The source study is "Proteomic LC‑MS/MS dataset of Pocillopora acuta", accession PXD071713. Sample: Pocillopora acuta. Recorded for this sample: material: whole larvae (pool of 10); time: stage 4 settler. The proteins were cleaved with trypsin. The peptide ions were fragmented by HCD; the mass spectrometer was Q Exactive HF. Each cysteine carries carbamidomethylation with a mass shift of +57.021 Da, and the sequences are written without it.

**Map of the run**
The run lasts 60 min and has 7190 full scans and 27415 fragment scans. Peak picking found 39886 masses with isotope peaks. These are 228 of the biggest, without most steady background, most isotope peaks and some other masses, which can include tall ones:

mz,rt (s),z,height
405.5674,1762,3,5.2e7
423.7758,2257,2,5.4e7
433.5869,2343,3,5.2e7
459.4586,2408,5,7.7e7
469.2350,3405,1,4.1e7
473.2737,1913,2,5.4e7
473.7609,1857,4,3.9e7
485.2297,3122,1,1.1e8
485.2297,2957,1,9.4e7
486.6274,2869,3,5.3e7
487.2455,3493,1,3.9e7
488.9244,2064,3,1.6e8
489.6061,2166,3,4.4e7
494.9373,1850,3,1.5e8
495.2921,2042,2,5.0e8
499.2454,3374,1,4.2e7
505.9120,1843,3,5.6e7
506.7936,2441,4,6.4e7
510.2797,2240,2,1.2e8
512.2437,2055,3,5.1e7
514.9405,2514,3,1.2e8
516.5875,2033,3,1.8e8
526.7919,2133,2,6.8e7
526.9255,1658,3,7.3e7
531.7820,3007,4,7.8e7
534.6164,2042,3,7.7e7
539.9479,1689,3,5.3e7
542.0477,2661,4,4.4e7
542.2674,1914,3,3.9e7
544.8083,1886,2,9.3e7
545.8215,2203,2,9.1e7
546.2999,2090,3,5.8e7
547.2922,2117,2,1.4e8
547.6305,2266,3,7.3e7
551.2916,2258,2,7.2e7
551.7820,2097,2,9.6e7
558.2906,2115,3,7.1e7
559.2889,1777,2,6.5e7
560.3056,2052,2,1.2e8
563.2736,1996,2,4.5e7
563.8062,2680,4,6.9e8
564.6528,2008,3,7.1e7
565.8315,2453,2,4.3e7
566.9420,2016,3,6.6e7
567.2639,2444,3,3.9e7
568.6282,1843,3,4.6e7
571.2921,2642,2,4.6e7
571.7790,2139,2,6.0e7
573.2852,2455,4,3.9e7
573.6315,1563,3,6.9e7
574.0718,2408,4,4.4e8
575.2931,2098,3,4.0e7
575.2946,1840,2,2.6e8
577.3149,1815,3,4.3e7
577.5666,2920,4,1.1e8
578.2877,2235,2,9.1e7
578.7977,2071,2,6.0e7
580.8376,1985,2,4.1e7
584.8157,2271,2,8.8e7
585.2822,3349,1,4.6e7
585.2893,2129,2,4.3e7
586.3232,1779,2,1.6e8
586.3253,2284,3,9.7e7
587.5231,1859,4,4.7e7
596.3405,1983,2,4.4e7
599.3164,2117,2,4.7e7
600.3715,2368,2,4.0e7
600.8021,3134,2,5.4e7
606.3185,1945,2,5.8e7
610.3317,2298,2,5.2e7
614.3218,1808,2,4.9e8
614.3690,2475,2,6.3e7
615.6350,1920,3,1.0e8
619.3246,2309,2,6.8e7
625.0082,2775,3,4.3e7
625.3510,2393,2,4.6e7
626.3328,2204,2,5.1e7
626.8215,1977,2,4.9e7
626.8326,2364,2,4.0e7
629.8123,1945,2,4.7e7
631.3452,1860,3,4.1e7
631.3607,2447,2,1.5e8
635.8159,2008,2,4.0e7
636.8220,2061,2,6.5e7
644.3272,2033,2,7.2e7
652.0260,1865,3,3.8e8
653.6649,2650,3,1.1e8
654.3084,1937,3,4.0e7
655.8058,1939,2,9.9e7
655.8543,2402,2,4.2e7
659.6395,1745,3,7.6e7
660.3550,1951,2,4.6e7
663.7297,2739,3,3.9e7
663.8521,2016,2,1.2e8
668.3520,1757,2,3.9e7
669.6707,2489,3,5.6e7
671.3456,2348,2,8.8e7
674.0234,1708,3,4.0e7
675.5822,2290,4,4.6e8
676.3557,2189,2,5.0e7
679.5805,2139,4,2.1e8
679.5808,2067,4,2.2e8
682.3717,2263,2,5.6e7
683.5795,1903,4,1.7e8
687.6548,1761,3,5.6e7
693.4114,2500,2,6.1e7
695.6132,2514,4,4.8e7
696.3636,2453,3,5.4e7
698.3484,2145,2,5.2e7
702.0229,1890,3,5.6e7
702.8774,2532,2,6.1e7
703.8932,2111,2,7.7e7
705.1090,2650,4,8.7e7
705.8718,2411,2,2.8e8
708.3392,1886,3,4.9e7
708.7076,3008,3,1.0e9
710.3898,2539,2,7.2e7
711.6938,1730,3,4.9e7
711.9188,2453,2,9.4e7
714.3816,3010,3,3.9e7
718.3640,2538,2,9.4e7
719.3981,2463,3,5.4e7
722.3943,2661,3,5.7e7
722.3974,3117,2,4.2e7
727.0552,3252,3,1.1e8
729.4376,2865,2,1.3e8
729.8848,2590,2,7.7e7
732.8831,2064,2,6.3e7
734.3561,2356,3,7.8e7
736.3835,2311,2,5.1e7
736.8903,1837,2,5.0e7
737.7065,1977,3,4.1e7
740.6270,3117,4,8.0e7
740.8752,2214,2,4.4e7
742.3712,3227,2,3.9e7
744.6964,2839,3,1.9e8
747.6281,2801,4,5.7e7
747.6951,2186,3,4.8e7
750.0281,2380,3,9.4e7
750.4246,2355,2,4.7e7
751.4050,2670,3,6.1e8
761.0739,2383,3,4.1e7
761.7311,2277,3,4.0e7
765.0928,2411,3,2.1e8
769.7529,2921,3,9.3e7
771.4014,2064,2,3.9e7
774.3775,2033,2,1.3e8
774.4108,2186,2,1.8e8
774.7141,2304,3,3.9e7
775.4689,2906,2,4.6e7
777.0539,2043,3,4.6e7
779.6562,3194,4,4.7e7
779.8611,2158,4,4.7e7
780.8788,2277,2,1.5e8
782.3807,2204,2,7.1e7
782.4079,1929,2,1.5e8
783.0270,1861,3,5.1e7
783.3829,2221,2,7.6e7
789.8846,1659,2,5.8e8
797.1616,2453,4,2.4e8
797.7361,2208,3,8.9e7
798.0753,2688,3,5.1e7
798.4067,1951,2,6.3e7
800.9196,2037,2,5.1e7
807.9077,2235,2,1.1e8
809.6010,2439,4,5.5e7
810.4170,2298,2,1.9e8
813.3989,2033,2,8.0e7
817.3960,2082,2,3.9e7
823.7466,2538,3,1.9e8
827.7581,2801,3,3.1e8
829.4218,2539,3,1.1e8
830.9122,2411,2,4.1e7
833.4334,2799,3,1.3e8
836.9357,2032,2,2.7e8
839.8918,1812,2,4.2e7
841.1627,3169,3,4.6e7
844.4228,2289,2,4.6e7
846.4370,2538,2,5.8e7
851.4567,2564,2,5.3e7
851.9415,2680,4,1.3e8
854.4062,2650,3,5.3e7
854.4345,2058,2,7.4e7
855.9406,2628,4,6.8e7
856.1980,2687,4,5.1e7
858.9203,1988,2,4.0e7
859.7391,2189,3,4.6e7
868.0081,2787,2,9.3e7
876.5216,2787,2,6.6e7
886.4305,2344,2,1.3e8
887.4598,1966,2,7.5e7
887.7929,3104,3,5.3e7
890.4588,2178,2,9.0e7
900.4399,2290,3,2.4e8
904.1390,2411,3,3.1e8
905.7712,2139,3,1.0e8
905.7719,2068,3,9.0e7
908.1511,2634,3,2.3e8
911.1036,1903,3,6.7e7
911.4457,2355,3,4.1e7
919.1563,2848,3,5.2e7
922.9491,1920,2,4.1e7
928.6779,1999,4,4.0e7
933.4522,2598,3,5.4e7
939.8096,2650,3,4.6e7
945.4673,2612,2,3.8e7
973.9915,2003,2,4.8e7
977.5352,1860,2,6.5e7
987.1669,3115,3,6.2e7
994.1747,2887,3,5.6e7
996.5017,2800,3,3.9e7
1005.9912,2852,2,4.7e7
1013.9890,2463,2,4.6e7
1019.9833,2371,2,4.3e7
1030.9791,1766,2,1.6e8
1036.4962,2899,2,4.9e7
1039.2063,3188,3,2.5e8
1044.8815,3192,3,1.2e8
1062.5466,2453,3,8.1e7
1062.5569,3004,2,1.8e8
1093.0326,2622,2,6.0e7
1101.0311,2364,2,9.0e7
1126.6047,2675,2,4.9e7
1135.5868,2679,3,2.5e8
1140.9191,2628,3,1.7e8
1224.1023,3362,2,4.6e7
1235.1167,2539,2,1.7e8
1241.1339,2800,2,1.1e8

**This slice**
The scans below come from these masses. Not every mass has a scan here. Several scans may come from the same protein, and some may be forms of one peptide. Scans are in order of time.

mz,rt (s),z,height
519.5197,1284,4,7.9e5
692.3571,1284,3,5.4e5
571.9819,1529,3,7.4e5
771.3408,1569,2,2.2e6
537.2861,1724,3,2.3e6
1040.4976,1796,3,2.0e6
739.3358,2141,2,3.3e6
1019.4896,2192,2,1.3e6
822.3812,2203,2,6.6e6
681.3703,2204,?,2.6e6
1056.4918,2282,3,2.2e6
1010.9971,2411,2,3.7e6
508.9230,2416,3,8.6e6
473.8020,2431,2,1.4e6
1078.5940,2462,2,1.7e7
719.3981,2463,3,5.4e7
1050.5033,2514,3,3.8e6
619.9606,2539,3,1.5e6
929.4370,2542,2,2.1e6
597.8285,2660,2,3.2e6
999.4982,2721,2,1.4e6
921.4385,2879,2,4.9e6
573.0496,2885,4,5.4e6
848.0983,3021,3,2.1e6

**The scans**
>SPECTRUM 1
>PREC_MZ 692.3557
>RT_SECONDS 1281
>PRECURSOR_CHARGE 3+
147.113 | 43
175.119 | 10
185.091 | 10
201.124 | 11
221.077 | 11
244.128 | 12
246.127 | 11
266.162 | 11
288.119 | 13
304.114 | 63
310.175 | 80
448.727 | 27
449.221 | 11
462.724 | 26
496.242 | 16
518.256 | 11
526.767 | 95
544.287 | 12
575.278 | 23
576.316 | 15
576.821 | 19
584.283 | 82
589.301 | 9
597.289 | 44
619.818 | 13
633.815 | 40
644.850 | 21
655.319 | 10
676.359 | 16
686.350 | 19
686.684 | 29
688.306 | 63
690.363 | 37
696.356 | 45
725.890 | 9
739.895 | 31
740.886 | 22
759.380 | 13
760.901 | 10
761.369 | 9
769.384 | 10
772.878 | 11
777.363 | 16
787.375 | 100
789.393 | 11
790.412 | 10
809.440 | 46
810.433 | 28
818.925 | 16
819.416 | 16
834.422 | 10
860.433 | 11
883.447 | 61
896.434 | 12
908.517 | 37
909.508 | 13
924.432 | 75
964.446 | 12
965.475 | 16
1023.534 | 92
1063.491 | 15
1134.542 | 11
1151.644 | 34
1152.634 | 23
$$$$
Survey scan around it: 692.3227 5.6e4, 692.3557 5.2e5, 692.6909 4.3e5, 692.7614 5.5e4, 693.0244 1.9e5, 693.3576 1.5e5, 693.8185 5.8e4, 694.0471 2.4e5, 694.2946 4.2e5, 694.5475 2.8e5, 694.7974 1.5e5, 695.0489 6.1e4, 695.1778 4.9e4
Peptide call: CLREEVHKDVLVTGEYK
Confidence in the match: near certain, 99%
Lower-ranked matches: none found
Source protein: GOLD domain-containing protein (pdam_00003783, A0A3M6T4F7, Pocillopora damicornis)
Peak assignments:
  147.11 y1
  310.18 y2
  496.24 y4
  597.29 y5
  696.36 y6
  809.44 y7
  908.52 y8
  1023.53 y9
  1151.64 y10
  576.32 y10++
  644.85 y11++
  688.31 b5
  787.38 b6
  924.43 b7
  462.72 b7++
  526.77 b8++
  584.28 b9++
  633.82 b10++
  690.36 b11++
  739.90 b12++
  790.41 b13++
  818.93 b14++
  883.45 b15++
  518.26 b8-NH3++
  575.28 b9-H2O++
  246.13 a2
  759.38 a6
  896.43 a7
  686.35 precursor-H2O+++
  686.68 precursor-NH3+++
  201.12 internal-VT
  244.13 internal-KD
  266.16 internal-HK
  288.12 internal-TGE
  576.82 y10++ isotope

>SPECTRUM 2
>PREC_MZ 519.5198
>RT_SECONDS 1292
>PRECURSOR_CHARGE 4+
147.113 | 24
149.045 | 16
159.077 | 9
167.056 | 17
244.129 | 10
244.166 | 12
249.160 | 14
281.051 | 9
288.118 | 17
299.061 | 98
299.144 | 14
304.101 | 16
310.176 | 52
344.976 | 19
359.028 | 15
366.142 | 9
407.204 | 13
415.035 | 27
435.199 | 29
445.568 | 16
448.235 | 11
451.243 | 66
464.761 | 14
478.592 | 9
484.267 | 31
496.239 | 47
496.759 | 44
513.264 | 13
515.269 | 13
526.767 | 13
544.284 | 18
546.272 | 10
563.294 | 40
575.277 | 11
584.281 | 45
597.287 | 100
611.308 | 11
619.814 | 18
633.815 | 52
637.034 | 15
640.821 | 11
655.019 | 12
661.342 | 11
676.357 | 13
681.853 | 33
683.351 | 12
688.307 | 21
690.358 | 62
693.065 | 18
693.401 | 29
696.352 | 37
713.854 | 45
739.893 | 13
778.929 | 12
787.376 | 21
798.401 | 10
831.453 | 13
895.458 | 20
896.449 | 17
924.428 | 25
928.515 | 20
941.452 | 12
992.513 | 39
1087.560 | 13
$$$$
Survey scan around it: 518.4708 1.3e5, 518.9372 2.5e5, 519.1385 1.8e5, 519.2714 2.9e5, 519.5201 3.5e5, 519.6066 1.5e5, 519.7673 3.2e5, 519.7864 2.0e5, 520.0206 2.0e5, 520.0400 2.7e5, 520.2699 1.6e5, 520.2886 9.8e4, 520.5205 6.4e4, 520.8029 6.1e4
The same neutral mass as scan 1, at another charge and at about the same time. Recurring here: that scan's b10++, b11++, b12++, y1, y2, y4, y5 and y6.
Peptide call: CLREEVHKDVLVTGEYK
Confidence in the match: near certain, 99%
Lower-ranked matches: none found
Source protein: GOLD domain-containing protein (pdam_00003783, A0A3M6T4F7, Pocillopora damicornis)
Peak assignments:
  147.11 y1
  310.18 y2
  496.24 y4
  597.29 y5
  299.14 y5++
  696.35 y6
  451.24 y15++++
  688.31 b5
  787.38 b6
  924.43 b7
  526.77 b8++
  584.28 b9++
  633.82 b10++
  690.36 b11++
  739.89 b12++
  575.28 b9-H2O++
  288.12 internal-TGE

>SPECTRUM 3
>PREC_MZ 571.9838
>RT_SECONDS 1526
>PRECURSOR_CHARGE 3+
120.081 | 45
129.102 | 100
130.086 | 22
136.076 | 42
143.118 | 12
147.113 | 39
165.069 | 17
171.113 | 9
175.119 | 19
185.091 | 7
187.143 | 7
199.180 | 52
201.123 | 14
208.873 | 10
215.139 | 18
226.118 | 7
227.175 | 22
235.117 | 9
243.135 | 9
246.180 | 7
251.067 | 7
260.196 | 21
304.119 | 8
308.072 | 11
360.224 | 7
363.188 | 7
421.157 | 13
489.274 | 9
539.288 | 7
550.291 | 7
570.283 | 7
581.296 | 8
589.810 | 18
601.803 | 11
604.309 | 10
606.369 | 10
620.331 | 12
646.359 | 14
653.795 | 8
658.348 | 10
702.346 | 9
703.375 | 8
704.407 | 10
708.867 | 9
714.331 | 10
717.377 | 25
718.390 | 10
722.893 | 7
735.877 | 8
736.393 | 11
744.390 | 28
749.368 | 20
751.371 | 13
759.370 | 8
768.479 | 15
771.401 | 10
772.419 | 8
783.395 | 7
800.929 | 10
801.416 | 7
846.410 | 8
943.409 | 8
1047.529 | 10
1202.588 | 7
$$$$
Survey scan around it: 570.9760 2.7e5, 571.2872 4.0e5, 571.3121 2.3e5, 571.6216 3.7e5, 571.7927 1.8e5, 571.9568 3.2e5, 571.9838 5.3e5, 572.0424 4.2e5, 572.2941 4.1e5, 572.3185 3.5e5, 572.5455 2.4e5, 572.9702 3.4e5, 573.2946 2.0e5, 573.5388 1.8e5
Peptide call: LLATLGGNKEPSASDIK
Confidence in the match: near certain, 99%
Lower-ranked matches: none found
Source protein: Large ribosomal subunit protein P2 (pdam_00016913, A0A3M6UKY9, Pocillopora damicornis)
Peak assignments:
  147.11 y1
  260.20 y2
  620.33 y6
  717.38 y7
  846.41 y8
  1202.59 y12
  601.80 y12++
  658.35 y13++
  708.87 y14++
  744.39 y15++
  800.93 y16++
  227.18 b2
  129.10 y1-H2O
  130.09 y1-NH3
  735.88 y15-NH3++
  199.18 a2

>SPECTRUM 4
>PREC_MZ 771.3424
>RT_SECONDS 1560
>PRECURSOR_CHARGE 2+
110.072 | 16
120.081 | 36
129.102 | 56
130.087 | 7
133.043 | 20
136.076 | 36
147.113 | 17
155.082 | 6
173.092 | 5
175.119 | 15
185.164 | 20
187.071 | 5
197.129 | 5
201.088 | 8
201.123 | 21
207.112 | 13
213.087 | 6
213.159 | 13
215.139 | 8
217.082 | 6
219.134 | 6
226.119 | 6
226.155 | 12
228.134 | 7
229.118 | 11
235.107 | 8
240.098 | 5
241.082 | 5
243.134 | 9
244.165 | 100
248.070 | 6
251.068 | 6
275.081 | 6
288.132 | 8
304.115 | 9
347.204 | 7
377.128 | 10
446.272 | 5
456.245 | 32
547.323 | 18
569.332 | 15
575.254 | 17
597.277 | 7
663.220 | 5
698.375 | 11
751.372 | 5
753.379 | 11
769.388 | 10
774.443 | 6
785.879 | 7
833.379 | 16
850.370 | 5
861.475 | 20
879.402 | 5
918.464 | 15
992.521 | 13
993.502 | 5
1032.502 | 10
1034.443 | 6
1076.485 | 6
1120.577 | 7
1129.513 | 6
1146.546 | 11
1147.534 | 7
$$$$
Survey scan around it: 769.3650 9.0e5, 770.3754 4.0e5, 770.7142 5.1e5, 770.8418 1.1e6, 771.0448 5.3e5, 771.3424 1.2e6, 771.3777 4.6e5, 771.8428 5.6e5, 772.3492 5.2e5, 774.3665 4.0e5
Peptide call: FSCNNGYELPDPK via the M+1 peak
Confidence in the match: near certain, 99%
Lower-ranked matches: none found
Source protein: Sushi, von Willebrand factor type A, EGF and pentraxin domain-containing protein 1 (pdam_00023983, A0A3M6UNN4, Pocillopora damicornis)
Peak assignments:
  147.11 y1
  244.17 y2
  456.25 y4
  569.33 y5
  698.38 y6
  918.46 y8
  1032.50 y9
  1146.55 y10
  235.11 b2
  129.10 y1-H2O
  130.09 y1-NH3
  226.16 y2-H2O
  1129.51 y10-NH3
  377.13 b3-H2O
  663.22 b6-NH3
  207.11 a2
  213.09 internal-PD
  215.14 internal-EL-CO
  243.13 internal-EL
  248.07 internal-SC
  275.08 internal-CN
  120.08 imm. F
  133.04 imm. C(cam)
  136.08 imm. Y

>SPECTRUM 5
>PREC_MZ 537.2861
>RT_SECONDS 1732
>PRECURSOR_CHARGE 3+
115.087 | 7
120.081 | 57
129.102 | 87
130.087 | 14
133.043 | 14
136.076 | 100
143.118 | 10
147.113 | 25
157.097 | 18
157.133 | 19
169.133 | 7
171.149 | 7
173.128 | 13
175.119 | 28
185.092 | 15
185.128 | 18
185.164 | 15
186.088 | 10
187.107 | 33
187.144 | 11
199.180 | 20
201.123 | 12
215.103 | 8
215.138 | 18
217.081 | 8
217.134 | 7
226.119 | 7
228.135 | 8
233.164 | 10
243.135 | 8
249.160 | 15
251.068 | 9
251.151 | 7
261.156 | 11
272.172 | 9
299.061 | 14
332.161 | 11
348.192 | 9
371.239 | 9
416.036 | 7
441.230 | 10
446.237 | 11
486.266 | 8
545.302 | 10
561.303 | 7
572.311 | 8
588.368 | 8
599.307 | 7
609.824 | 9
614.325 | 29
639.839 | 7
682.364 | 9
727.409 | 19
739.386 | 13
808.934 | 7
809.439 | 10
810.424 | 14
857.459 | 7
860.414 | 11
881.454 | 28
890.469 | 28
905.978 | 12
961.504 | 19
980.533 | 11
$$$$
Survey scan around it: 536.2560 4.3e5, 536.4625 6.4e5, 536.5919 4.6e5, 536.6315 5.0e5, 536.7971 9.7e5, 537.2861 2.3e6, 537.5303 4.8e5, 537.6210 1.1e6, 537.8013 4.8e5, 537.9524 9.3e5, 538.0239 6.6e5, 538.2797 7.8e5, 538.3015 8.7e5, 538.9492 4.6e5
Peptide call: SPFLNAVAAGHVEAAR
Confidence in the match: near certain, 99%
Lower-ranked matches: none found
Source protein: Ion transport domain-containing protein (pdam_00002004, A0A3M6TXJ2, Pocillopora damicornis)
Peak assignments:
  175.12 y1
  446.24 y4
  545.30 y5
  682.36 y6
  739.39 y7
  810.42 y8
  881.45 y9
  441.23 y9++
  980.53 y10
  185.09 b2
  332.16 b3
  157.10 a2
  120.08 imm. F

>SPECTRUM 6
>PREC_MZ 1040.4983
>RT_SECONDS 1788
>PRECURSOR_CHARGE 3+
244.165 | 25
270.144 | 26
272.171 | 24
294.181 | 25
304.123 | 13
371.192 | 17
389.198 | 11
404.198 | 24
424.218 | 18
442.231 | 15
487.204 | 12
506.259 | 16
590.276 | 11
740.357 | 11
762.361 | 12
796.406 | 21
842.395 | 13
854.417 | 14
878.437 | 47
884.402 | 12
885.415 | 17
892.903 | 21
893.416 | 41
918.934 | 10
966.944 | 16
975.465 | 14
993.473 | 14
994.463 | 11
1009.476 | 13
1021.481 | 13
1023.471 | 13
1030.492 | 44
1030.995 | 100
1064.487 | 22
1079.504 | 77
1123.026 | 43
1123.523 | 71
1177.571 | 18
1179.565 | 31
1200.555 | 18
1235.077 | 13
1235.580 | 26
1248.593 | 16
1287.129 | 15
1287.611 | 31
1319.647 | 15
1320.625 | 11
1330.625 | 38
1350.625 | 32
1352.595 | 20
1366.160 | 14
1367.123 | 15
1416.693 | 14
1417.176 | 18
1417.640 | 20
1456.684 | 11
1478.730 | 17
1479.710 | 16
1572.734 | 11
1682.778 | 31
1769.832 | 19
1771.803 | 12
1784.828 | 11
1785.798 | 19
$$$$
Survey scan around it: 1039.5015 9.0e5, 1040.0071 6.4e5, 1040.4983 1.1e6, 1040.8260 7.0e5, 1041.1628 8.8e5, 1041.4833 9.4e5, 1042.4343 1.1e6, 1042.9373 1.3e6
Peptide call: STVTASSQLSPQYSPEHAALSSQTAWCPK
Confidence in the match: near certain, 99%
Lower-ranked matches: none found
Source protein: Sushi, von Willebrand factor type A, EGF and pentraxin domain-containing protein 1 (pdam_00023983, A0A3M6UNN4, Pocillopora damicornis)
Peak assignments:
  244.17 y2
  404.20 y3
  590.28 y4
  1064.49 y9
  1177.57 y10
  1248.59 y11
  1319.65 y12
  1456.68 y13
  1682.78 y15
  1769.83 y16
  885.42 y16++
  966.94 y17++
  1031.00 y18++
  1079.50 y19++
  1123.03 y20++
  1287.13 y23++
  1330.63 y24++
  1366.16 y25++
  1416.69 y26++
  389.20 b4
  762.36 b8
  1179.57 b23++
  1235.08 y22-NH3++
  270.14 b3-H2O
  371.19 b4-H2O
  442.23 b5-H2O
  1123.52 y20++ isotope
  1235.58 y22-NH3++ isotope

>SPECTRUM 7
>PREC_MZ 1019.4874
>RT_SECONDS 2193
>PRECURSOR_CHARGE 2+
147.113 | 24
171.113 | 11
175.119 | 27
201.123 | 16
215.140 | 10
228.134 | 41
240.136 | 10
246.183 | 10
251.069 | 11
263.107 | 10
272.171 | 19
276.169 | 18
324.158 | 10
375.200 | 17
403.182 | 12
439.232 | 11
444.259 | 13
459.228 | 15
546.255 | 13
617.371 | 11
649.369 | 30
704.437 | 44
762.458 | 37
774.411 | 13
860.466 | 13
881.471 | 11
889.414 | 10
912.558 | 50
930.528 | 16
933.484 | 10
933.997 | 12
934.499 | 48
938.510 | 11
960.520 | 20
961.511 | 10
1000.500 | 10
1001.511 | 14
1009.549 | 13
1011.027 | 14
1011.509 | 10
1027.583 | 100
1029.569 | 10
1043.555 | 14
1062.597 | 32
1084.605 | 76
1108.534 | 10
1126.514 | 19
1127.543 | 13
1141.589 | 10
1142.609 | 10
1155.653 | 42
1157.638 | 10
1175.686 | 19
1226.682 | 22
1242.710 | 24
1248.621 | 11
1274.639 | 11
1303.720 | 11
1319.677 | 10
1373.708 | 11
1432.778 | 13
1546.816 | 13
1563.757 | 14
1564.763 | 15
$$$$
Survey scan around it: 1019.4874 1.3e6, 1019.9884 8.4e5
Peptide call: VQFECM[+15.9949]AAGPPEPTFLVK via the M+1 peak
Confidence in the match: near certain, 99%
Lower-ranked matches: none found
Source protein: Sushi, von Willebrand factor type A, EGF and pentraxin domain-containing protein 1 (pdam_00023983, A0A3M6UNN4, Pocillopora damicornis)
Peak assignments:
  147.11 y1
  246.18 y2
  704.44 y6
  930.53 y8
  1027.58 y9
  1084.61 y10
  1155.65 y11
  1226.68 y12
  1373.71 y13
  228.13 b2
  375.20 b3
  324.16 internal-PPE

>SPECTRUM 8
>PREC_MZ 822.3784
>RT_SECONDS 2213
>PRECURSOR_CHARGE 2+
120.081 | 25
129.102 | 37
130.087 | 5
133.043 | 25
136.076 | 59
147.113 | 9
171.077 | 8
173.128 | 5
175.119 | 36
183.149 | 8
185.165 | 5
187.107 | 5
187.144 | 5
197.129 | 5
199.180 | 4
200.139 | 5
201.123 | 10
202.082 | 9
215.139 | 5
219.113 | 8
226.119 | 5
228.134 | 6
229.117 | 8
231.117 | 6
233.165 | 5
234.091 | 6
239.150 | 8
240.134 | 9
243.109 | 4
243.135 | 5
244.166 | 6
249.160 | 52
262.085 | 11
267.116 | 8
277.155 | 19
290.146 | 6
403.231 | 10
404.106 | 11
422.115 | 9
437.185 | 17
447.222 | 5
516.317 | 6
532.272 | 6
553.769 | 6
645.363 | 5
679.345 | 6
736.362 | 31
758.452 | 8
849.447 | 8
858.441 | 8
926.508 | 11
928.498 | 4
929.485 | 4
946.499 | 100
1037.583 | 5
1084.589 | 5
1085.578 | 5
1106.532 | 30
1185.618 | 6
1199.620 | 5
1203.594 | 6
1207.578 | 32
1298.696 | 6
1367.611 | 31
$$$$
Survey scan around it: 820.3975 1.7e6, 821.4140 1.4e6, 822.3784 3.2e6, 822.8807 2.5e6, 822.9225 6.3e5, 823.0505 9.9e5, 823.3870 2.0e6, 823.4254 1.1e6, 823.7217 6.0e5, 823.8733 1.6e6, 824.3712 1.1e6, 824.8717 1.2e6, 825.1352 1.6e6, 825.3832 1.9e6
Peptide call: YICTCPIGFELDR
Confidence in the match: near certain, 99%
Lower-ranked matches: none found
Source protein: Sushi, von Willebrand factor type A, EGF and pentraxin domain-containing protein 1 (pdam_00023983, A0A3M6UNN4, Pocillopora damicornis)
Peak assignments:
  175.12 y1
  290.15 y2
  403.23 y3
  532.27 y4
  679.35 y5
  736.36 y6
  849.45 y7
  946.50 y8
  1106.53 y9
  553.77 y9++
  1207.58 y10
  1367.61 y11
  277.16 b2
  437.19 b3
  928.50 y8-H2O
  249.16 a2
  201.12 internal-LD-CO
  215.14 internal-EL-CO
  229.12 internal-LD
  234.09 internal-CT-CO
  243.14 internal-EL
  262.09 internal-CT
  404.11 internal-CTC-H2O
  422.12 internal-CTC
  447.22 internal-IGFE
  120.08 imm. F
  133.04 imm. C(cam)
  136.08 imm. Y

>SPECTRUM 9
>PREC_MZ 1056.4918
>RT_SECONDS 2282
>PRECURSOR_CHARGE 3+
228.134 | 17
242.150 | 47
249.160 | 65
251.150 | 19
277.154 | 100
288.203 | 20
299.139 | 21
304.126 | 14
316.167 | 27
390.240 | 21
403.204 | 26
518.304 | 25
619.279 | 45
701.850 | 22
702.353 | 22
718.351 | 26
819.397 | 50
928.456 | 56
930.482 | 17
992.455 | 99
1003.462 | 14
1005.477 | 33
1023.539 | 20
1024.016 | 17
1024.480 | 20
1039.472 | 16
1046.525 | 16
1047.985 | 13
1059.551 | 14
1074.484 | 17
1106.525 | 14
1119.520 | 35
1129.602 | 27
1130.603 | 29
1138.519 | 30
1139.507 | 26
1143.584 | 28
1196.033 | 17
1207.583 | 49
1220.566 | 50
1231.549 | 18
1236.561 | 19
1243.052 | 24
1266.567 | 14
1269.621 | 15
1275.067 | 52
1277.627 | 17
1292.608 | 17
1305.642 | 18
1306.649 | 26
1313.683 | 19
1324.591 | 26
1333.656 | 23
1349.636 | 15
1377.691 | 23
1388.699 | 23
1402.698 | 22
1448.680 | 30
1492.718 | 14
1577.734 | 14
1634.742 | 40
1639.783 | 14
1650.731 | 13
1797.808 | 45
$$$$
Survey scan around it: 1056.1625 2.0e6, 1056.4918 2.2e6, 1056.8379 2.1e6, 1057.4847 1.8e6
Peptide call: YLIQVSADGATYEDFDAVSKPM[+15.9949]AEMEIR via the M+2 peak
Confidence in the match: toss-up, 50%
Lower-ranked matches: YLIQVSADGATYEDFDAVSKPMAEM[+15.9949]EIR via the M+2 peak (toss-up, 45%)
These differ only in where the modification sits.
Source protein: Sushi, von Willebrand factor type A, EGF and pentraxin domain-containing protein 1 (pdam_00023983, A0A3M6UNN4, Pocillopora damicornis)
Peak assignments (top candidate):
  288.20 y2
  992.46 y8
  1207.58 y10
  1306.65 y11
  1377.69 y12
  1492.72 y13
  1639.78 y14
  1074.48 y18++
  1138.52 y20++
  1196.03 y21++
  1231.55 y22++
  1275.07 y23++
  1324.59 y24++
  277.15 b2
  390.24 b3
  518.30 b4
  928.46 y8-CH4SO
  1143.58 y10-CH4SO
  1313.68 y12-CH4SO
  1106.53 y20-CH4SO++
  1266.57 y23-NH3++
  1292.61 y24-CH4SO++
  1236.56 b23-NH3++
  249.16 a2

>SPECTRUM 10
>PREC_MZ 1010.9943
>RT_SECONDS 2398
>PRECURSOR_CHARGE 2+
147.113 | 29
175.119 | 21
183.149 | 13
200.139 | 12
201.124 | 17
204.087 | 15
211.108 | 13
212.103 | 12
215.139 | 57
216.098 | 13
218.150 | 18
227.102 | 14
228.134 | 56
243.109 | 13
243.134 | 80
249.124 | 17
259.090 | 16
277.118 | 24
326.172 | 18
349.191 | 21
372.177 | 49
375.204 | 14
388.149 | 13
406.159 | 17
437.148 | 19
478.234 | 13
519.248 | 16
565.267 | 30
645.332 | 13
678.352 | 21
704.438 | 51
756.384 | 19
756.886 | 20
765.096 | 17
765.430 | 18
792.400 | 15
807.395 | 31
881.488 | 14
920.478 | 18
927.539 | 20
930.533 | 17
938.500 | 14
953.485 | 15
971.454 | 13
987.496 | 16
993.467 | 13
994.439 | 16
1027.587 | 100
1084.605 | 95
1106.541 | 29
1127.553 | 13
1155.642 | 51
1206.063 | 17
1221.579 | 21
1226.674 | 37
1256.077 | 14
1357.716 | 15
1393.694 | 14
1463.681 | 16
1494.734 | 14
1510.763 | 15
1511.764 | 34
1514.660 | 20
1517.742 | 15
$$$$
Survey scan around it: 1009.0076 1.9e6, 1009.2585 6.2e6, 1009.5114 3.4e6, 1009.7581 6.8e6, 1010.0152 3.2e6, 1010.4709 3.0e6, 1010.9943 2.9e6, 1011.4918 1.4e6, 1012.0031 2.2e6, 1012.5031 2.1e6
Peptide call: VQFECMAAGPPEPTFLVK
Confidence in the match: near certain, 99%
Lower-ranked matches: none found
Source protein: Sushi, von Willebrand factor type A, EGF and pentraxin domain-containing protein 1 (pdam_00023983, A0A3M6UNN4, Pocillopora damicornis)
Peak assignments:
  147.11 y1
  704.44 y6
  930.53 y8
  1027.59 y9
  1084.61 y10
  1155.64 y11
  1226.67 y12
  1357.72 y13
  1517.74 y14
  228.13 b2
  375.20 b3
  211.11 b2-NH3
  200.14 a2
  437.15 internal-FEC

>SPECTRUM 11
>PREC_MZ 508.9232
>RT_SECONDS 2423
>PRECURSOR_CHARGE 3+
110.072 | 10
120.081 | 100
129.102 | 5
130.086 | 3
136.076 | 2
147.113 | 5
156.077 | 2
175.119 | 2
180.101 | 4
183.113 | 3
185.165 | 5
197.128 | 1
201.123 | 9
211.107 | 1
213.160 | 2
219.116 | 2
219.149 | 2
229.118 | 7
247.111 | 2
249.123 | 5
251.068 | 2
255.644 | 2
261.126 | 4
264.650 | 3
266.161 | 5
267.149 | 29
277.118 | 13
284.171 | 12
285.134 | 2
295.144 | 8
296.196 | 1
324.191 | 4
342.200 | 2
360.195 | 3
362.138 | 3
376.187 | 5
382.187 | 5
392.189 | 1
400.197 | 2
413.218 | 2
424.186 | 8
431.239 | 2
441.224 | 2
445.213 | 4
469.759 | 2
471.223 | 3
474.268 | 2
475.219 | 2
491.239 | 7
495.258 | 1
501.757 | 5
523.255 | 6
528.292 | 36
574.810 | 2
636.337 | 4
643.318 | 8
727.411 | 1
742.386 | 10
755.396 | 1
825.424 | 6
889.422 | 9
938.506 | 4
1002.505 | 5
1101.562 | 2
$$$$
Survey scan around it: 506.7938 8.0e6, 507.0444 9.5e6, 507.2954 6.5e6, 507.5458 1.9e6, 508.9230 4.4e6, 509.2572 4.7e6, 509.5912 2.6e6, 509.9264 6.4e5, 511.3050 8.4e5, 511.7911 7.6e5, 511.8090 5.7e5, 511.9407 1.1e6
Peptide call: FFEVIM[+15.9949]VDPFHK
Confidence in the match: near certain, 99%
Lower-ranked matches: none found
Source protein: Ribosomal protein L15 (pdam_00007406, A0A3M6V5T0, Pocillopora damicornis)
Peak assignments:
  147.11 y1
  284.17 y2
  431.24 y3
  528.29 y4
  264.65 y4++
  643.32 y5
  742.39 y6
  889.42 y7
  445.21 y7++
  1002.51 y8
  501.76 y8++
  295.14 b2
  424.19 b3
  523.26 b4
  636.34 b5
  129.10 y1-H2O
  130.09 y1-NH3
  266.16 y2-H2O
  825.42 y7-CH4SO
  413.22 y7-CH4SO++
  938.51 y8-CH4SO
  469.76 y8-CH4SO++
  267.15 a2
  495.26 a4
  185.17 internal-VI-CO
  201.12 internal-EV-CO
  211.11 internal-EV-H2O
  213.16 internal-VI
  219.12 internal-M[+15.9949]V-CO
  229.12 internal-EV
  247.11 internal-M[+15.9949]V
  249.12 internal-FE-CO
  261.13 internal-IM[+15.9949]
  277.12 internal-FE
  285.13 internal-FH
  324.19 internal-EVI-H2O
  342.20 internal-EVI
  360.20 internal-VIM[+15.9949]
  362.14 internal-M[+15.9949]VD
  376.19 internal-FEV
  382.19 internal-PFH
  475.22 internal-IM[+15.9949]VD
  110.07 imm. H
  120.08 imm. F

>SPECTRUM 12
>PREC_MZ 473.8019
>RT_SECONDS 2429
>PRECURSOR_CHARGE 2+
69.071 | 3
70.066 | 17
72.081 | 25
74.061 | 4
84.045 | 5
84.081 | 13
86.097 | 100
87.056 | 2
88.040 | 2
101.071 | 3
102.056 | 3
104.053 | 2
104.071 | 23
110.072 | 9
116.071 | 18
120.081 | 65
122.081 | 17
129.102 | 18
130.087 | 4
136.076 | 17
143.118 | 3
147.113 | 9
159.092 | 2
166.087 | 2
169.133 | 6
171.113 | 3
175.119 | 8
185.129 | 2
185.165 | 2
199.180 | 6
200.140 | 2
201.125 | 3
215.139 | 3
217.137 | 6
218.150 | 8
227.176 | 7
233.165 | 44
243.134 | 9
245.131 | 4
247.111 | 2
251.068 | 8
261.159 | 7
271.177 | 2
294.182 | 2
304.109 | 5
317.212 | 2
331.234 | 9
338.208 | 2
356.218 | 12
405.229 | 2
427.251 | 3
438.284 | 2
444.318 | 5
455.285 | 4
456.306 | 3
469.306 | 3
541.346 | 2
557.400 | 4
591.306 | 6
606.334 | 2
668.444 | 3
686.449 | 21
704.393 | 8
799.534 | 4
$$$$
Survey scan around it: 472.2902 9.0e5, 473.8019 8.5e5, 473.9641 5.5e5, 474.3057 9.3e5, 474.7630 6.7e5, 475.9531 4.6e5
Peptide call: FIELLLAK
Confidence in the match: near certain, 99%
Lower-ranked matches: none found
Source protein: Ion transport domain-containing protein (pdam_00002004, A0A3M6TXJ2, Pocillopora damicornis)
Peak assignments:
  147.11 y1
  218.15 y2
  331.23 y3
  444.32 y4
  557.40 y5
  686.45 y6
  799.53 y7
  261.16 b2
  129.10 y1-H2O
  130.09 y1-NH3
  200.14 y2-H2O
  201.13 y2-NH3
  233.17 a2
  185.13 internal-LA
  199.18 internal-LL-CO
  215.14 internal-IE-CO
  227.18 internal-LL
  243.13 internal-IE
  338.21 internal-IEL-H2O
  356.22 internal-IEL
  84.05 imm. E-H2O
  84.08 imm. K-NH3
  86.10 imm. L/I
  102.06 imm. E
  120.08 imm. F

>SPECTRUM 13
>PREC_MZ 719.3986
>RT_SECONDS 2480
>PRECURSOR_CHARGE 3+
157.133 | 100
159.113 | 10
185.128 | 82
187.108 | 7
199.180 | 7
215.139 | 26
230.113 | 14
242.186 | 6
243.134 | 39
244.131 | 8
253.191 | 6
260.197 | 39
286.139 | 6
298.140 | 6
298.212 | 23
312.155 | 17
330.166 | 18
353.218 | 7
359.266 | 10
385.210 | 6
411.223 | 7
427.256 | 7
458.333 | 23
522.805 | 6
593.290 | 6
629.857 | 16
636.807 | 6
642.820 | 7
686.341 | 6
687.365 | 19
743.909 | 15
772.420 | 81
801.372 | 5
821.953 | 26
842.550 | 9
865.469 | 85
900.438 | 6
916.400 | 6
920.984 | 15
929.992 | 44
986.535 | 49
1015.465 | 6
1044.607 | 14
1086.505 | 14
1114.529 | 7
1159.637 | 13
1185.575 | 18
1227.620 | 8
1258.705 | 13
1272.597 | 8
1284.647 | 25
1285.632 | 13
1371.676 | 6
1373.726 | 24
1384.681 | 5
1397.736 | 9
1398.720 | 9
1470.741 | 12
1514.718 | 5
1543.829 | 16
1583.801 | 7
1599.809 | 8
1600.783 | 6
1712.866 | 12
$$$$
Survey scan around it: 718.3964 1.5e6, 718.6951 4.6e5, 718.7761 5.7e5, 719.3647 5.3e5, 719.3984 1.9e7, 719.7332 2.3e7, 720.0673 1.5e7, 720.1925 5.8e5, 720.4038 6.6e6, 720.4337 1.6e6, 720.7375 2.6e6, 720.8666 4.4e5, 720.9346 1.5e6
Peptide call: AILESVGIDVDSDRLDVVIK
Confidence in the match: near certain, 99%
Lower-ranked matches: none found
Source protein: Large ribosomal subunit protein P2 (pdam_00016913, A0A3M6UKY9, Pocillopora damicornis)
Peak assignments:
  260.20 y2
  359.27 y3
  458.33 y4
  842.55 y7
  1044.61 y9
  522.81 y9++
  1159.64 y10
  1258.71 y11
  629.86 y11++
  1373.73 y12
  687.37 y12++
  743.91 y13++
  1543.83 y14
  772.42 y14++
  821.95 y15++
  865.47 y16++
  929.99 y17++
  986.54 y18++
  185.13 b2
  298.21 b3
  427.26 b4
  1470.74 b14
  242.19 y2-H2O
  920.98 y17-H2O++
  157.13 a2
  159.11 internal-SV-CO
  187.11 internal-SV
  215.14 internal-LE-CO
  243.13 internal-LE
  244.13 internal-SVG
  286.14 internal-GID
  312.16 internal-LES-H2O
  330.17 internal-LES
  385.21 internal-VGID

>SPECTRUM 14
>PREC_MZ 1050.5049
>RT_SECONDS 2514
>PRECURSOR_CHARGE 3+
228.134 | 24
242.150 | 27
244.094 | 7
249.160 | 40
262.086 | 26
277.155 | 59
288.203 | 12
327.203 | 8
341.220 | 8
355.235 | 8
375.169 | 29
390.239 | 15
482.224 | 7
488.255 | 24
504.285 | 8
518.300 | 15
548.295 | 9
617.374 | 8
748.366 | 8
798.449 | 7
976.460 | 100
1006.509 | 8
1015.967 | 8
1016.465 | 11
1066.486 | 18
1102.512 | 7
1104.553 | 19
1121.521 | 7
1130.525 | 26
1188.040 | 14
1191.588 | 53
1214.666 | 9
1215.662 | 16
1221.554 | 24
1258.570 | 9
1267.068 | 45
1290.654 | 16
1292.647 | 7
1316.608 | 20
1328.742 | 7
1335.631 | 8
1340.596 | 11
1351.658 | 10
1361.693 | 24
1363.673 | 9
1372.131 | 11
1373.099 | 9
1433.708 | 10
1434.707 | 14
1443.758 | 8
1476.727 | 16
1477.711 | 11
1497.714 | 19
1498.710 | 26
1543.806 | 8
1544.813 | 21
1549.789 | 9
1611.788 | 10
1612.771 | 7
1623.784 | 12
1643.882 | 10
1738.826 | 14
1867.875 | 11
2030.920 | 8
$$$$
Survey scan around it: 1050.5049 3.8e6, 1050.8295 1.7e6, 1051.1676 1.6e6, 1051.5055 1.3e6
Peptide call: YLIQVSADGATYEDFDAVSKPMAEMEIR
Confidence in the match: very likely, 90%
Lower-ranked matches: none found
Source protein: Sushi, von Willebrand factor type A, EGF and pentraxin domain-containing protein 1 (pdam_00023983, A0A3M6UNN4, Pocillopora damicornis)
Peak assignments:
  288.20 y2
  548.30 y4
  748.37 y6
  976.46 y8
  1104.55 y9
  1191.59 y10
  1290.65 y11
  1361.69 y12
  1476.73 y13
  1623.78 y14
  1738.83 y15
  1867.88 y16
  2030.92 y17
  1015.97 y17++
  1066.49 y18++
  1130.53 y20++
  1188.04 y21++
  1267.07 y23++
  1316.61 y24++
  277.16 b2
  390.24 b3
  518.30 b4
  617.37 b5
  1121.52 y20-H2O++
  1258.57 y23-NH3++
  1372.13 y25-NH3++
  249.16 a2
  228.13 internal-QV
  242.15 internal-IQ
  244.09 internal-ADG
  341.22 internal-IQV
  355.24 internal-LIQ
  1016.47 y17++ isotope

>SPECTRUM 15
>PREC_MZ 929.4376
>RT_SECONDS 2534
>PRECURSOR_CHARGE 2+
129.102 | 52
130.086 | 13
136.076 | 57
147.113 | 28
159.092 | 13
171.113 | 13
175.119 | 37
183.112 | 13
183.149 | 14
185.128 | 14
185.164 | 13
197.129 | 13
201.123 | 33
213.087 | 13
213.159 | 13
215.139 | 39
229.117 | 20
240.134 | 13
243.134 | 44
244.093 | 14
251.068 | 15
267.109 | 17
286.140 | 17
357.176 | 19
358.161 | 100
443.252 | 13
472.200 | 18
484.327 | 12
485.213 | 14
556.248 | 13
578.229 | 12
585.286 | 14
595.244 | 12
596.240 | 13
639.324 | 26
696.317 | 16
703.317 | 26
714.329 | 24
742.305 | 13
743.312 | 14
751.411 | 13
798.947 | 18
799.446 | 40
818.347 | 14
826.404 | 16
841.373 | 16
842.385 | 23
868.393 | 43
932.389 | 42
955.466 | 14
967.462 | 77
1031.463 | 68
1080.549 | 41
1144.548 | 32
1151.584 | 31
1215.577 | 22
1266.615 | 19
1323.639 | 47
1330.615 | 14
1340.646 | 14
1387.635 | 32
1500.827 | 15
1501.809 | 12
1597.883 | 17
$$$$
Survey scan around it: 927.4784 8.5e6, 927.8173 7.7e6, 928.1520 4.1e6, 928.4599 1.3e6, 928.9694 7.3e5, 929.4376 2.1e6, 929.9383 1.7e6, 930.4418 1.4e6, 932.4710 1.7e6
Peptide call: LEDLGDAIVNDFAYM[+15.9949]R
Confidence in the match: near certain, 99%
Lower-ranked matches: none found
Source protein: GOLD domain-containing protein (pdam_00003783, A0A3M6T4F7, Pocillopora damicornis)
Peak assignments:
  175.12 y1
  485.21 y3
  556.25 y4
  703.32 y5
  818.35 y6
  932.39 y7
  1031.46 y8
  1144.55 y9
  1215.58 y10
  1330.62 y11
  1387.64 y12
  243.13 b2
  358.16 b3
  714.33 b7
  639.32 y5-CH4SO
  868.39 y7-CH4SO
  967.46 y8-CH4SO
  1080.55 y9-CH4SO
  1151.58 y10-CH4SO
  1266.62 y11-CH4SO
  1323.64 y12-CH4SO
  696.32 b7-H2O
  215.14 a2
  244.09 internal-GDA
  286.14 internal-DLG
  357.18 internal-LGDA
  136.08 imm. Y

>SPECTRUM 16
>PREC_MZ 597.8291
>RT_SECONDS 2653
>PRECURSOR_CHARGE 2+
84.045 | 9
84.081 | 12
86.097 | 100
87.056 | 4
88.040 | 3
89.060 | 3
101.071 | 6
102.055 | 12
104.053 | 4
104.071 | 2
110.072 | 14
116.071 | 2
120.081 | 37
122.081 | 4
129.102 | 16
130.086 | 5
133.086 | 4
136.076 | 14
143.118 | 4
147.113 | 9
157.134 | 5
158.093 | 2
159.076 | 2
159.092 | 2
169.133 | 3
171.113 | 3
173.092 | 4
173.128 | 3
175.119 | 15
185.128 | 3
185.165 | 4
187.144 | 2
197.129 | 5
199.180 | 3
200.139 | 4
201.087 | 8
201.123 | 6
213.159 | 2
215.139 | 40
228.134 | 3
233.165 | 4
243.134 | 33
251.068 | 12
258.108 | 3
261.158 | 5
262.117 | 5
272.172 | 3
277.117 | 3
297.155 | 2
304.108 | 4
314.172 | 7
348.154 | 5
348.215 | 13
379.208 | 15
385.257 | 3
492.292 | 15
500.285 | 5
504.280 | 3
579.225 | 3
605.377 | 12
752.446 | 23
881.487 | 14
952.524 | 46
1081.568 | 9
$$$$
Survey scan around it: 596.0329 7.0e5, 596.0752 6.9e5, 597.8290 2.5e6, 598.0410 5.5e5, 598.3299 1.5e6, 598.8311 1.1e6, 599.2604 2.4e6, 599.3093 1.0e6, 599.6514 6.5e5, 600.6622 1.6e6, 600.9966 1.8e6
Peptide call: LEAEFLLGFR
Confidence in the match: near certain, 99%
Lower-ranked matches: none found
Source protein: DDHD domain-containing protein (pdam_00003541, A0A3M6V6I8, Pocillopora damicornis)
Peak assignments:
  175.12 y1
  379.21 y3
  492.29 y4
  605.38 y5
  752.45 y6
  881.49 y7
  952.52 y8
  1081.57 y9
  243.13 b2
  314.17 b3
  158.09 y1-NH3
  215.14 a2
  143.12 internal-LG-CO
  171.11 internal-LG
  173.09 internal-EA-CO
  201.09 internal-EA
  233.17 internal-FL-CO
  261.16 internal-FL
  277.12 internal-EF
  348.15 internal-AEF
  84.05 imm. E-H2O
  86.10 imm. L/I
  102.06 imm. E
  120.08 imm. F

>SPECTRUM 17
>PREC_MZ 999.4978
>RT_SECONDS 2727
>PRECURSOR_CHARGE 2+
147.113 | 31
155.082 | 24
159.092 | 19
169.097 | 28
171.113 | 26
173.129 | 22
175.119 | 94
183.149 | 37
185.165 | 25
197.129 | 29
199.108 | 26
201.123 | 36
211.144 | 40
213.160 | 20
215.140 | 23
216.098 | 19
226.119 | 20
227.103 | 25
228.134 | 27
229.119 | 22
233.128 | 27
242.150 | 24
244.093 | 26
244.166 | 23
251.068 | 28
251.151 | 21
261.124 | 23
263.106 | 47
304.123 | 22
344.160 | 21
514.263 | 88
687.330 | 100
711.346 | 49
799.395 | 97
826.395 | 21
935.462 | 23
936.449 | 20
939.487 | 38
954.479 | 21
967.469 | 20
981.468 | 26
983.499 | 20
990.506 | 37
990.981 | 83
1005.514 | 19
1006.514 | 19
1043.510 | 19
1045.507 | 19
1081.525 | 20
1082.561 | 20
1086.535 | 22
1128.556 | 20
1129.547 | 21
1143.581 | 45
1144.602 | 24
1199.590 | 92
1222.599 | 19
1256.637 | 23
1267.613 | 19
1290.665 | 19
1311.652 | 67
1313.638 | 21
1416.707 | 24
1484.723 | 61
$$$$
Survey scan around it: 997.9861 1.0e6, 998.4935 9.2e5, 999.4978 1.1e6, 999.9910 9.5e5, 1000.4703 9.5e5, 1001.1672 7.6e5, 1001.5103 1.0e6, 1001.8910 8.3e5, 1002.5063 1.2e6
Peptide call: RLEDLGDAIVNDFAYMR
Confidence in the match: very likely, 90%
Lower-ranked matches: none found
Source protein: GOLD domain-containing protein (pdam_00003783, A0A3M6T4F7, Pocillopora damicornis)
Peak assignments:
  175.12 y1
  687.33 y5
  1128.56 y9
  1199.59 y10
  1484.72 y13
  514.26 b4
  799.40 b7
  1311.65 b12
  990.98 precursor-NH3++
  244.09 internal-GDA

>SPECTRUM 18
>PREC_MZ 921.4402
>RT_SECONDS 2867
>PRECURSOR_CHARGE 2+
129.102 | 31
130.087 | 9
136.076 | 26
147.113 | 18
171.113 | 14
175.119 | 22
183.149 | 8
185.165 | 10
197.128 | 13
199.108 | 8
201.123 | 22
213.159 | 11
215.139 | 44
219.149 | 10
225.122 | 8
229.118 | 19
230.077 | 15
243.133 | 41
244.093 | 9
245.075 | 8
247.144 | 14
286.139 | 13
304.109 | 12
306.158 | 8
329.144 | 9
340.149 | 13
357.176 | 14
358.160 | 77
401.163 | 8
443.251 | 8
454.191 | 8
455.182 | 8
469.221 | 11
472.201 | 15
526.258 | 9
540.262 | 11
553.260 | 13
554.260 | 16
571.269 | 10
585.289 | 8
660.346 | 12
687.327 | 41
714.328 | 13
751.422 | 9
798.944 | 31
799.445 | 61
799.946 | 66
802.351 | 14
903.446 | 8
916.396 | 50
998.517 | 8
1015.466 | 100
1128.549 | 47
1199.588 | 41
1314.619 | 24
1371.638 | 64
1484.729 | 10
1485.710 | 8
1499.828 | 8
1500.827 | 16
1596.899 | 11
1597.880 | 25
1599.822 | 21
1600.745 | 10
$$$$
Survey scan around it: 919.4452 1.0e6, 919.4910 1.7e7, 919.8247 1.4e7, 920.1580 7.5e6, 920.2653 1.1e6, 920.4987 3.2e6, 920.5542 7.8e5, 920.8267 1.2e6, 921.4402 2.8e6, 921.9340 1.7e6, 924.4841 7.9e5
Against scan 15, this peptide measures about 15.99 Da lighter. Recurring here: that scan's b2, b3, b7 and y1. Moved by the same mass: scan 15's y3 to 469.22, y4 to 540.26, y5 to 687.33, y6 to 802.35, y7 to 916.40.
Peptide call: LEDLGDAIVNDFAYMR
Confidence in the match: near certain, 99%
Lower-ranked matches: none found
Source protein: GOLD domain-containing protein (pdam_00003783, A0A3M6T4F7, Pocillopora damicornis)
Peak assignments:
  175.12 y1
  306.16 y2
  469.22 y3
  540.26 y4
  687.33 y5
  802.35 y6
  916.40 y7
  1015.47 y8
  1128.55 y9
  1199.59 y10
  1314.62 y11
  1371.64 y12
  1484.73 y13
  243.13 b2
  358.16 b3
  714.33 b7
  225.12 b2-H2O
  340.15 b3-H2O
  215.14 a2
  171.11 internal-LG
  185.17 internal-IV-CO
  201.12 internal-DL-CO
  213.16 internal-IV
  229.12 internal-DL
  230.08 internal-ND
  244.09 internal-GDA
  245.08 internal-ED
  286.14 internal-DLG
  329.14 internal-VND
  357.18 internal-LGDA
  401.16 internal-DLGD
  136.08 imm. Y

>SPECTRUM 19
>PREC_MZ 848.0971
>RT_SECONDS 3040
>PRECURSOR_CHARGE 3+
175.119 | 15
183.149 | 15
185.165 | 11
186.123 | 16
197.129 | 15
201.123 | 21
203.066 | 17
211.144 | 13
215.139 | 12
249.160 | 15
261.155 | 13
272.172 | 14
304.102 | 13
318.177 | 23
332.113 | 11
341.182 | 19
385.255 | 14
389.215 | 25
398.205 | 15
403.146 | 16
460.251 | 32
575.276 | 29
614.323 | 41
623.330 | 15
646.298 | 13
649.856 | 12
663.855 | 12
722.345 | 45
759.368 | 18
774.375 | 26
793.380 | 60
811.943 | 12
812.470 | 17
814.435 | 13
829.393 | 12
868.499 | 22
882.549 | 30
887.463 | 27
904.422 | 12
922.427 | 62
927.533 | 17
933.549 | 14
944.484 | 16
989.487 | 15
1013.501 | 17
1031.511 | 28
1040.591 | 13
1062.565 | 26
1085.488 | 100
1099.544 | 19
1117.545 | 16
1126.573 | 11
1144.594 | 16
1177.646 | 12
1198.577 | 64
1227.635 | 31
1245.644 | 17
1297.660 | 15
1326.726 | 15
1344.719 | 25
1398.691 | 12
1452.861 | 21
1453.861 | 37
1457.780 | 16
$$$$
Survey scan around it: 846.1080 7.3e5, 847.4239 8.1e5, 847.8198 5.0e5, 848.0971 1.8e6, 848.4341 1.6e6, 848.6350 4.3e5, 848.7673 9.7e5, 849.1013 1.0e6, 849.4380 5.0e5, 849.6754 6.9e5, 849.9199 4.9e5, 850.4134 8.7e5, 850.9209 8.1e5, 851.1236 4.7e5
Peptide call: KPGDTFQIGSLTVLYEAFDAAGNK
Confidence in the match: near certain, 99%
Lower-ranked matches: none found
Source protein: Sushi, von Willebrand factor type A, EGF and pentraxin domain-containing protein 1 (pdam_00023983, A0A3M6UNN4, Pocillopora damicornis)
Peak assignments:
  261.16 y2
  318.18 y3
  389.22 y4
  460.25 y5
  575.28 y6
  722.35 y7
  793.38 y8
  922.43 y9
  1085.49 y10
  1198.58 y11
  1297.66 y12
  1398.69 y13
  398.21 b4
  774.38 b7
  887.46 b8
  944.48 b9
  1031.51 b10
  1144.59 b11
  1245.64 b12
  623.33 b12++
  1344.72 b13
  1457.78 b14
  904.42 y9-H2O
  1013.50 b10-H2O
  1126.57 b11-H2O
  1227.64 b12-H2O
  614.32 b12-H2O++
  1326.73 b13-H2O
  663.86 b13-H2O++
  197.13 internal-LT-H2O
  201.12 internal-SL
  215.14 internal-LT

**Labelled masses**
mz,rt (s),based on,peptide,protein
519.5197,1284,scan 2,CLREEVHKDVLVTGEYK,GOLD domain-containing protein (A0A3M6T4F7)
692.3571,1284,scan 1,CLREEVHKDVLVTGEYK,GOLD domain-containing protein (A0A3M6T4F7)
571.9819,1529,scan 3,LLATLGGNKEPSASDIK,Large ribosomal subunit protein P2 (A0A3M6UKY9)
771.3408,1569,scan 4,FSCNNGYELPDPK via the M+1 peak,"Sushi, von Willebrand factor type A, EGF and pentraxin domain-containing protein 1 (A0A3M6UNN4)"
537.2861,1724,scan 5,SPFLNAVAAGHVEAAR,Ion transport domain-containing protein (A0A3M6TXJ2)
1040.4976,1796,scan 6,STVTASSQLSPQYSPEHAALSSQTAWCPK,"Sushi, von Willebrand factor type A, EGF and pentraxin domain-containing protein 1 (A0A3M6UNN4)"
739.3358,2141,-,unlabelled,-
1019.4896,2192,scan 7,VQFECM[+15.9949]AAGPPEPTFLVK via the M+1 peak,"Sushi, von Willebrand factor type A, EGF and pentraxin domain-containing protein 1 (A0A3M6UNN4)"
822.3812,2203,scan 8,YICTCPIGFELDR,"Sushi, von Willebrand factor type A, EGF and pentraxin domain-containing protein 1 (A0A3M6UNN4)"
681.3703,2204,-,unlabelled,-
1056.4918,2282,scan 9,YLIQVSADGATYEDFDAVSKPM[+15.9949]AEMEIR via the M+2 peak (site uncertain),"Sushi, von Willebrand factor type A, EGF and pentraxin domain-containing protein 1 (A0A3M6UNN4)"
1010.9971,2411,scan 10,VQFECMAAGPPEPTFLVK,"Sushi, von Willebrand factor type A, EGF and pentraxin domain-containing protein 1 (A0A3M6UNN4)"
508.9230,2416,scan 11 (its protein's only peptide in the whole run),FFEVIM[+15.9949]VDPFHK,Ribosomal protein L15 (A0A3M6V5T0) (rests on one peptide)
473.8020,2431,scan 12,FIELLLAK,Ion transport domain-containing protein (A0A3M6TXJ2)
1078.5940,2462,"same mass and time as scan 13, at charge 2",AILESVGIDVDSDRLDVVIK,Large ribosomal subunit protein P2 (A0A3M6UKY9)
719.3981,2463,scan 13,AILESVGIDVDSDRLDVVIK,Large ribosomal subunit protein P2 (A0A3M6UKY9)
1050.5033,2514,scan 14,YLIQVSADGATYEDFDAVSKPMAEMEIR,"Sushi, von Willebrand factor type A, EGF and pentraxin domain-containing protein 1 (A0A3M6UNN4)"
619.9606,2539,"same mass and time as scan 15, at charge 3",LEDLGDAIVNDFAYM[+15.9949]R,GOLD domain-containing protein (A0A3M6T4F7)
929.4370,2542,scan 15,LEDLGDAIVNDFAYM[+15.9949]R,GOLD domain-containing protein (A0A3M6T4F7)
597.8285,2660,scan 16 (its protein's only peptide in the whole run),LEAEFLLGFR,DDHD domain-containing protein (A0A3M6V6I8) (rests on one peptide)
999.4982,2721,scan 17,RLEDLGDAIVNDFAYMR,GOLD domain-containing protein (A0A3M6T4F7)
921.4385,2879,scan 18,LEDLGDAIVNDFAYMR,GOLD domain-containing protein (A0A3M6T4F7)
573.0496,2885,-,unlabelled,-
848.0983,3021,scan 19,KPGDTFQIGSLTVLYEAFDAAGNK,"Sushi, von Willebrand factor type A, EGF and pentraxin domain-containing protein 1 (A0A3M6UNN4)"

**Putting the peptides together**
- Scans 1, 2, 15, 17 and 18: 3 peptides of GOLD domain-containing protein (pdam_00003783, A0A3M6T4F7, Pocillopora damicornis). These scans cover residues 35-51 and 142-158 of its 208 residues.
- Scans 3 and 13: 2 peptides of Large ribosomal subunit protein P2 (pdam_00016913, A0A3M6UKY9, Pocillopora damicornis). These scans cover residues 8-44 of its 115 residues.
- Scans 4, 6, 7, 8, 9, 10, 14 and 19: 6 peptides of Sushi, von Willebrand factor type A, EGF and pentraxin domain-containing protein 1 (pdam_00023983, A0A3M6UNN4, Pocillopora damicornis). These scans cover residues 31-59, 101-128, 320-332, 470-482, 687-710 and 947-964 of its 1071 residues.
- Scans 5 and 12: 2 peptides of Ion transport domain-containing protein (pdam_00002004, A0A3M6TXJ2, Pocillopora damicornis). These scans cover residues 341-348 and 361-376 of its 1182 residues.